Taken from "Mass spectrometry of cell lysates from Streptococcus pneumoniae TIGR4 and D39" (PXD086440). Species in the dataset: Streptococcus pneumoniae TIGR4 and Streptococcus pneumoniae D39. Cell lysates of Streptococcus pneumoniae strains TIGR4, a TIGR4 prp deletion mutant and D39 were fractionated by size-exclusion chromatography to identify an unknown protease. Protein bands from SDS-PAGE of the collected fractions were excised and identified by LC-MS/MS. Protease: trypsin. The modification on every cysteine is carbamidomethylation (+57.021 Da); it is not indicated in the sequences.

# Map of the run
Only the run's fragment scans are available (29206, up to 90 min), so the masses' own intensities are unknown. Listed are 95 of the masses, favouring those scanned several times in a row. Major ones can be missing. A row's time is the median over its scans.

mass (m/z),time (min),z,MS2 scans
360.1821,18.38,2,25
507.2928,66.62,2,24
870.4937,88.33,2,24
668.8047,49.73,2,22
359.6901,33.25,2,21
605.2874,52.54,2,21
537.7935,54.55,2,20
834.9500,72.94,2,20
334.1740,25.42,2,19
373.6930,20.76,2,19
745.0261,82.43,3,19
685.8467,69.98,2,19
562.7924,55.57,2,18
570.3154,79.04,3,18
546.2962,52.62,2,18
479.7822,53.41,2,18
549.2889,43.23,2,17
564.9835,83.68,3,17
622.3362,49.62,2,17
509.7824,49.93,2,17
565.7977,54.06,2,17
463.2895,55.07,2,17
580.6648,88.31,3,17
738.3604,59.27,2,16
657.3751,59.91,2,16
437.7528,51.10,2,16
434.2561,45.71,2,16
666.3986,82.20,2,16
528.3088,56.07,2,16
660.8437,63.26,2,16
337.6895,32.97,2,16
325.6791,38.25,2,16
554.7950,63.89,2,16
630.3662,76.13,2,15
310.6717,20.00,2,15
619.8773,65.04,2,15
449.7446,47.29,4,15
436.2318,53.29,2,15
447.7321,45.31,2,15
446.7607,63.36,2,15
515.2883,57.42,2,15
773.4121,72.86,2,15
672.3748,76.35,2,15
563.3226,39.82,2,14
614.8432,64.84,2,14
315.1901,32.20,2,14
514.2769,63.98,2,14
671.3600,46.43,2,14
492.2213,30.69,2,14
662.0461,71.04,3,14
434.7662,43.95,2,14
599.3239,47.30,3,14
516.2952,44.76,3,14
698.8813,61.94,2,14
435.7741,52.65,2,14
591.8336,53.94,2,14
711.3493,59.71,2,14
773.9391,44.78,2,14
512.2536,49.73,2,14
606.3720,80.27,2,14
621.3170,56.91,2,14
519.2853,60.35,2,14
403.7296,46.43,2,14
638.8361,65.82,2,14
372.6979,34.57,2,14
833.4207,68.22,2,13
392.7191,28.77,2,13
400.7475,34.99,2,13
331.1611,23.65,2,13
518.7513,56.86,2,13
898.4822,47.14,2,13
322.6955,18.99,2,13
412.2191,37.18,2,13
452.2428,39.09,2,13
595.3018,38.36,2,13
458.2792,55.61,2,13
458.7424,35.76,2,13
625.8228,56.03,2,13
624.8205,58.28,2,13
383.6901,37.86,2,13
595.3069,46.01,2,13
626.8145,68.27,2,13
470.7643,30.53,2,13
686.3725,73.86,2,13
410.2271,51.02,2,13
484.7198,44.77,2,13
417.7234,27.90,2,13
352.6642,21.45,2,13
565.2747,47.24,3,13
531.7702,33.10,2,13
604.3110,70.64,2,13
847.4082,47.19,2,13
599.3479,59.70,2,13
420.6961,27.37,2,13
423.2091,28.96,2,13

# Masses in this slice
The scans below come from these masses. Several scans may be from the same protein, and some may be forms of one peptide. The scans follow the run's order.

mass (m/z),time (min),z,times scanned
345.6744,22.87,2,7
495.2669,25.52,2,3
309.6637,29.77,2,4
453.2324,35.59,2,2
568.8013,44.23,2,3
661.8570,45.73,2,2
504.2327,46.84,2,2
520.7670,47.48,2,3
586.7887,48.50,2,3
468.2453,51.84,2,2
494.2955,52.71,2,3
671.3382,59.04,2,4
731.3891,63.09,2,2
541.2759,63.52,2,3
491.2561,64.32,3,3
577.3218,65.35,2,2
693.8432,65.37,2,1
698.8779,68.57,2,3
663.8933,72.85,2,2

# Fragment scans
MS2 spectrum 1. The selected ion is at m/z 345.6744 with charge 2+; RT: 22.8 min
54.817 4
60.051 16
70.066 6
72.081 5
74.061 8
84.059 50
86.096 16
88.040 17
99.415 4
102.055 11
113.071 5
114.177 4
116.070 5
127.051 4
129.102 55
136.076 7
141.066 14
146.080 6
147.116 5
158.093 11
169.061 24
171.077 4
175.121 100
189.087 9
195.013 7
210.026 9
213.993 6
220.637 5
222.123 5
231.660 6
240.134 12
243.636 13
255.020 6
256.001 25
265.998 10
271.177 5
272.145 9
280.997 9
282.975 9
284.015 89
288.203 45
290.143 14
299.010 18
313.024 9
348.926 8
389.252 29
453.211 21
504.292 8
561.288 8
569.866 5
Annotation: no ion series assigned
Sequence: no peptide assigned

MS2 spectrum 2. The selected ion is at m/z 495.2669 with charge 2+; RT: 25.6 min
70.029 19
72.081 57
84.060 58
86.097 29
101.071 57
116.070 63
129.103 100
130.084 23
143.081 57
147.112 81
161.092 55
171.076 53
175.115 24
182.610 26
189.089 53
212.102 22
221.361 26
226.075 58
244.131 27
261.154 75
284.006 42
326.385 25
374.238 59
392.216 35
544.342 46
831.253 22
Annotation: 147.112 y1+, 261.154 y2+, 374.238 y3+, 544.342 y5+, 189.089 b2+, 129.103 y1-H2O+, 130.084 y1-NH3+, 244.131 y2-NH3+, 392.216 y7-H2O++, 171.076 b2-H2O+, 161.092 a2+, 72.081 Imm-V, 86.097 Imm-L/I, 101.071 Imm-Q
Sequence: STQEAVLNK
Confidence: 99%

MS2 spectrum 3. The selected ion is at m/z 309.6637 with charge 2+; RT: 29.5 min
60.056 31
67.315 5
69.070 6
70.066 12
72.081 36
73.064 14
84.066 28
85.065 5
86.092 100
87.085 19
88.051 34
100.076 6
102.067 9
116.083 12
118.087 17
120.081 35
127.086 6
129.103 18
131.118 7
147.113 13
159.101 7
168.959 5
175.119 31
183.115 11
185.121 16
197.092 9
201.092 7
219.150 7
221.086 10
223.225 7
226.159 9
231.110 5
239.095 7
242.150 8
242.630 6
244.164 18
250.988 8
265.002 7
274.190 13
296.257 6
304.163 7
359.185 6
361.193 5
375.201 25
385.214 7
Annotation: no ion series assigned
Sequence: unknown

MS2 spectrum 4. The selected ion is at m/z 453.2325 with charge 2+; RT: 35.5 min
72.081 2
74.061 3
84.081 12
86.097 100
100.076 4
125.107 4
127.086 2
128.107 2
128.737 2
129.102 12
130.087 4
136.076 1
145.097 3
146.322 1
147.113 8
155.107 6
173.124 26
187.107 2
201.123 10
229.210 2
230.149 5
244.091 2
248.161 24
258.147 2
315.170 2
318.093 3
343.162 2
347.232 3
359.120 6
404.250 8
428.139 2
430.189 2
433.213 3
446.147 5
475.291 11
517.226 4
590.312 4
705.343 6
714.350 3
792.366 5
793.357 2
Annotation: 147.113 y1+, 248.161 y2+, 347.232 y3+, 404.250 y4+, 475.291 y5+, 590.312 y6+, 705.343 y7+, 792.366 y8+, 201.123 b2+, 129.102 y1-H2O+, 130.087 y1-NH3+, 230.149 y2-H2O+, 244.091 int. DAG, 258.147 int. GVT, 318.093 int. SDD, 343.162 int. DAGV, 359.120 int. DDAG, 72.081 Imm-V, 74.061 Imm-T, 84.081 Imm-K-NH3, 86.097 Imm-L/I
Sequence: LSDDAGVTK
Confidence: 99%

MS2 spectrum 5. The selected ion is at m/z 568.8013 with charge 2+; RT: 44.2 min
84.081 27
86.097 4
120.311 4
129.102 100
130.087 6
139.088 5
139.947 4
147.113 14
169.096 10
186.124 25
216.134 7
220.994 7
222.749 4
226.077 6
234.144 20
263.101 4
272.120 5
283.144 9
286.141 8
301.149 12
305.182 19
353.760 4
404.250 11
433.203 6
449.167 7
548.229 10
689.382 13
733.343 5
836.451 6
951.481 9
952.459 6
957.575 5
Annotation: 147.113 y1+, 234.144 y2+, 305.182 y3+, 404.250 y4+, 689.382 y7+, 836.451 y8+, 951.481 y9+, 186.124 b2+, 301.149 b3+, 733.343 b7+, 129.102 y1-H2O+, 130.087 y1-NH3+, 216.134 y2-H2O+, 169.096 b2-NH3+, 283.144 b3-H2O+, 263.101 int. DF, 286.141 int. GEV, 449.167 int. DFGE, 84.081 Imm-K-NH3
Sequence: GKDFGEVVASK
Confidence: 99%

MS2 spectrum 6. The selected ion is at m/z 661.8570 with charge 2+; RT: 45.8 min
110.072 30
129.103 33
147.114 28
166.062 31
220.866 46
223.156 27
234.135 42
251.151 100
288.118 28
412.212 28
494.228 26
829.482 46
Annotation: 147.114 y1+, 829.482 y8+, 251.151 b2+, 494.228 b4+, 129.103 y1-H2O+, 223.156 a2+, 110.072 Imm-H
Sequence: LHNEPSVQAISK
Confidence: 90%

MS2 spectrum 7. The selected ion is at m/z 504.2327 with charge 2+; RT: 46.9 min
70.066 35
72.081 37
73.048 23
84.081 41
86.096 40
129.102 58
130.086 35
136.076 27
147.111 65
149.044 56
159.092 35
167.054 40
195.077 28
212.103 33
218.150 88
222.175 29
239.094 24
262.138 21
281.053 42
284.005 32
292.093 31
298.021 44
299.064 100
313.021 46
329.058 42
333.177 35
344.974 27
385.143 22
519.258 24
Annotation: 147.111 y1+, 218.150 y2+, 333.177 y3+, 519.258 y4+, 212.103 b2+, 129.102 y1-H2O+, 130.086 y1-NH3+, 195.077 b2-NH3+, 70.066 Imm-P, 84.081 Imm-K-NH3, 136.076 Imm-Y, 159.092 Imm-W
Sequence: NPNYWDAK
Confidence: 99%

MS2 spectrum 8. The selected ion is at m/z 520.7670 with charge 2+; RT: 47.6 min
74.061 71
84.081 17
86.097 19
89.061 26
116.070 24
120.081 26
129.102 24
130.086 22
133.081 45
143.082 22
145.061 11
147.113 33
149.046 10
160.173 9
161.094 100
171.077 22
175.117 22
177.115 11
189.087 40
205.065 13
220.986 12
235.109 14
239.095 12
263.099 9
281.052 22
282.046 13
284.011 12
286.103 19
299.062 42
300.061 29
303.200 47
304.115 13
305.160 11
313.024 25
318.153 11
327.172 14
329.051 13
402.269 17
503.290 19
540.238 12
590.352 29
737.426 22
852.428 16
Annotation: 147.113 y1+, 303.200 y3+, 402.269 y4+, 590.352 y6+, 737.426 y7+, 189.087 b2+, 304.115 b3+, 129.102 y1-H2O+, 130.086 y1-NH3+, 171.077 b2-H2O+, 286.103 b3-H2O+, 74.061 a1+, 161.094 a2+, 235.109 int. FS, 84.081 Imm-K-NH3, 120.081 Imm-F
Sequence: TSDFSTVGVK
Confidence: 99%

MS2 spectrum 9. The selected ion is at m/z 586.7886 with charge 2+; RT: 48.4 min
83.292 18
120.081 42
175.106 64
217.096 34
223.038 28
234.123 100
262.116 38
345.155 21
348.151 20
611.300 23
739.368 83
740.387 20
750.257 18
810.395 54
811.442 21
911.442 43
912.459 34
Annotation: 739.368 y7+, 810.395 y8+, 911.442 y9+, 262.116 b2+, 345.155 b3-H2O+, 234.123 a2+, 120.081 Imm-F
Sequence: NFTAGAYTTAR
Confidence: 90%

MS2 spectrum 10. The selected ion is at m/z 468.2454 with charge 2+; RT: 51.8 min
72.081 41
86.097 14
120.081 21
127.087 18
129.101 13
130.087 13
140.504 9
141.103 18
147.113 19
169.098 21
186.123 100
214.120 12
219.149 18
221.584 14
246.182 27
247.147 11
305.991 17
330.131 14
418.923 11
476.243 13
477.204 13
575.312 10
Annotation: 147.113 y1+, 246.182 y2+, 476.243 y4+, 575.312 y5+, 214.120 b2+, 129.101 y1-H2O+, 130.087 y1-NH3+, 186.123 a2+, 219.149 int. VF-CO, 247.147 int. VF, 330.131 int. VDD, 72.081 Imm-V, 120.081 Imm-F
Sequence: NVFVDDVK
Confidence: 99%

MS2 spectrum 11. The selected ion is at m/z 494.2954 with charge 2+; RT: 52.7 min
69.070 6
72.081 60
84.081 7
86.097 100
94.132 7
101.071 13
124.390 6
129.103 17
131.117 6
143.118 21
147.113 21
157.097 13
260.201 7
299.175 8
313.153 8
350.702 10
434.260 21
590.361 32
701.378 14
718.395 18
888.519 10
Annotation: 147.113 y1+, 260.201 y2+, 434.260 y4+, 590.361 y6+, 718.395 y7+, 888.519 y9+, 157.097 b2+, 701.378 y7-NH3+, 350.702 y7-H2O++, 129.103 a2+, 72.081 Imm-V, 84.081 Imm-K-NH3, 86.097 Imm-L/I, 101.071 Imm-Q
Sequence: VGIQGVSSIK
Confidence: 99%

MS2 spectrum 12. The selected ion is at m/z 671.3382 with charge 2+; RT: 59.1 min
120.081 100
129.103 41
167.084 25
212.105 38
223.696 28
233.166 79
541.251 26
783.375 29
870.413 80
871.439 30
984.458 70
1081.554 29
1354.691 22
Annotation: 783.375 y7+, 870.413 y8+, 984.458 y9+, 541.251 y10++, 129.103 y1-H2O+, 233.166 a2+, 212.105 int. PN, 120.081 Imm-F
Sequence: LFPNSSSYEGIK
Confidence: 90%

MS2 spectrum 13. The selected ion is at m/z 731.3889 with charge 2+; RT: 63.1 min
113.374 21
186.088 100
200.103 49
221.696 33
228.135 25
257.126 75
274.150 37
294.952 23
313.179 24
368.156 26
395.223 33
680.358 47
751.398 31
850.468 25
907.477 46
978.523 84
Annotation: 395.223 y3+, 680.358 y6+, 751.398 y7+, 850.468 y8+, 907.477 y9+, 978.523 y10+, 186.088 b2+, 257.126 b3+, 368.156 b4-NH3+, 200.103 int. AQ, 228.135 int. QV
Sequence: ANAQVAGVAGDITFK
Confidence: 99%

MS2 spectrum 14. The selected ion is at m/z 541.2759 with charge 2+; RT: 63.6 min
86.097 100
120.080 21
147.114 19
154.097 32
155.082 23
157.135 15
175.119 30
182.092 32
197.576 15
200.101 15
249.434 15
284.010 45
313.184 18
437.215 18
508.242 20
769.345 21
Annotation: 175.119 y1+, 437.215 y3+, 508.242 y4+, 769.345 y6+, 200.101 b2+, 313.184 b3+, 182.092 b2-H2O+, 86.097 Imm-L/I, 120.080 Imm-F
Sequence: QAINFAFDR
Confidence: 99%

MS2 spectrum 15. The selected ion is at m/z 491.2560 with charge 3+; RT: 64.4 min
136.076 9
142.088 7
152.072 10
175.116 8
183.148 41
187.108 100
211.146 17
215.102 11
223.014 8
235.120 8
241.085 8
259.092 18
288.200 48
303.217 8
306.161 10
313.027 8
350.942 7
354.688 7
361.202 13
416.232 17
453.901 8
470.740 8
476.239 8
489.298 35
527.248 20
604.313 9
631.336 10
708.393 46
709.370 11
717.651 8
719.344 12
Annotation: 303.217 y2+, 489.298 y3+, 604.313 y4+, 719.344 y5+, 211.146 b2+, 183.148 a2+, 527.248 int. PLSND
Sequence: IPLSNDLDDWRK
Confidence: 90%

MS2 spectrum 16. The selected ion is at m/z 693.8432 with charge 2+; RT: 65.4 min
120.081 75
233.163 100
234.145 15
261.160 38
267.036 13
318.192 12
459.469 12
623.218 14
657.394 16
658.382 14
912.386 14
Annotation: 234.145 y2+, 912.386 y8+, 261.160 b2+, 233.163 a2+, 120.081 Imm-F
Sequence: FILTSDEAFESK
Confidence: 90%

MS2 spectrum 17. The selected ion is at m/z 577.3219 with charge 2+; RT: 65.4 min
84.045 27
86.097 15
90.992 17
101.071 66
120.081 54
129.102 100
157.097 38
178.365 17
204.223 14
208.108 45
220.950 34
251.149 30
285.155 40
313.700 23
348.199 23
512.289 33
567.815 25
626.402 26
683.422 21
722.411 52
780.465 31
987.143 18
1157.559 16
Annotation: 512.289 y4+, 722.411 y6+, 157.097 b2+, 285.155 b3+, 129.102 a2+, 251.149 int. IH, 84.045 Imm-Q-NH3, 86.097 Imm-L/I, 101.071 Imm-Q, 120.081 Imm-F
Sequence: GVQFPIHLDK
Confidence: 90%

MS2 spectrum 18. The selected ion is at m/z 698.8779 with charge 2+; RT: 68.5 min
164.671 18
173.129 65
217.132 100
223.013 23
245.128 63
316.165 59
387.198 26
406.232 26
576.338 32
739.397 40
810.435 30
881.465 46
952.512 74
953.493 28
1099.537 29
Annotation: 406.232 y4+, 576.338 y6+, 739.397 y7+, 810.435 y8+, 881.465 y9+, 952.512 y10+, 173.129 a2+, 217.132 int. PF-CO, 245.128 int. PF, 316.165 int. PFA
Sequence: TVPFAAAYGLTGTK
Confidence: 90%

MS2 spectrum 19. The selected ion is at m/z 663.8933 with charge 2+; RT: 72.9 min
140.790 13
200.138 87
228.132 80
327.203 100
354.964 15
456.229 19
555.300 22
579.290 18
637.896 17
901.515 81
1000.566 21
Annotation: 901.515 y8+, 1000.566 y9+, 228.132 b2+, 327.203 b3+, 200.138 a2+
Sequence: NLVVPPNFVSIK
Confidence: 90%

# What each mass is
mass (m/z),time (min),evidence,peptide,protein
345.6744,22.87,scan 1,unknown,-
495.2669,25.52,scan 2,STQEAVLNK,aliB
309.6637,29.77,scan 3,unknown,-
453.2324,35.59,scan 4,LSDDAGVTK,"RNA methylase family protein UPF0020, putative (A0A0H2ZS09)"
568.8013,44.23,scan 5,GKDFGEVVASK,aliB
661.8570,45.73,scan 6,LHNEPSVQAISK,"RNA methylase family protein UPF0020, putative (A0A0H2ZS09)"
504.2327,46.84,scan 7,NPNYWDAK,aliB
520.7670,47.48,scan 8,TSDFSTVGVK,aliB
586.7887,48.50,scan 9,NFTAGAYTTAR,aliB
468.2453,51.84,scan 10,NVFVDDVK,aliB
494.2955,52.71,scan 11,VGIQGVSSIK,aliB
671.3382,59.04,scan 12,LFPNSSSYEGIK,aliB
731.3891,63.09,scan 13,ANAQVAGVAGDITFK,"a variant or close relative of RNA methylase family protein UPF0020, putative (A0A0H2ZS09)"
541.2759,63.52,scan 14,QAINFAFDR,aliB
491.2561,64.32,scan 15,IPLSNDLDDWRK,nrdF
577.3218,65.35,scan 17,GVQFPIHLDK,aliB
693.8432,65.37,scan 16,FILTSDEAFESK,"RNA methylase family protein UPF0020, putative (A0A0H2ZS09)"
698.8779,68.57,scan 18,TVPFAAAYGLTGTK,aliB
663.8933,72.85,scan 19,NLVVPPNFVSIK,aliB

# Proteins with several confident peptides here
- Scans 2, 5, 7, 8, 9, 10, 11, 12, 14, 17, 18 and 19: 12 peptides of Oligopeptide-binding protein AliB (aliB, P0A4G0). These scans cover residues 152-161, 233-248, 263-285, 326-334, 338-346, 365-387, 428-437, 445-454 and 592-605 of its 652 residues.
- Scans 4, 6, 13 and 16: 4 peptides of RNA methylase family protein UPF0020, putative (SPD_0341, A0A0H2ZS09) or of its close relatives.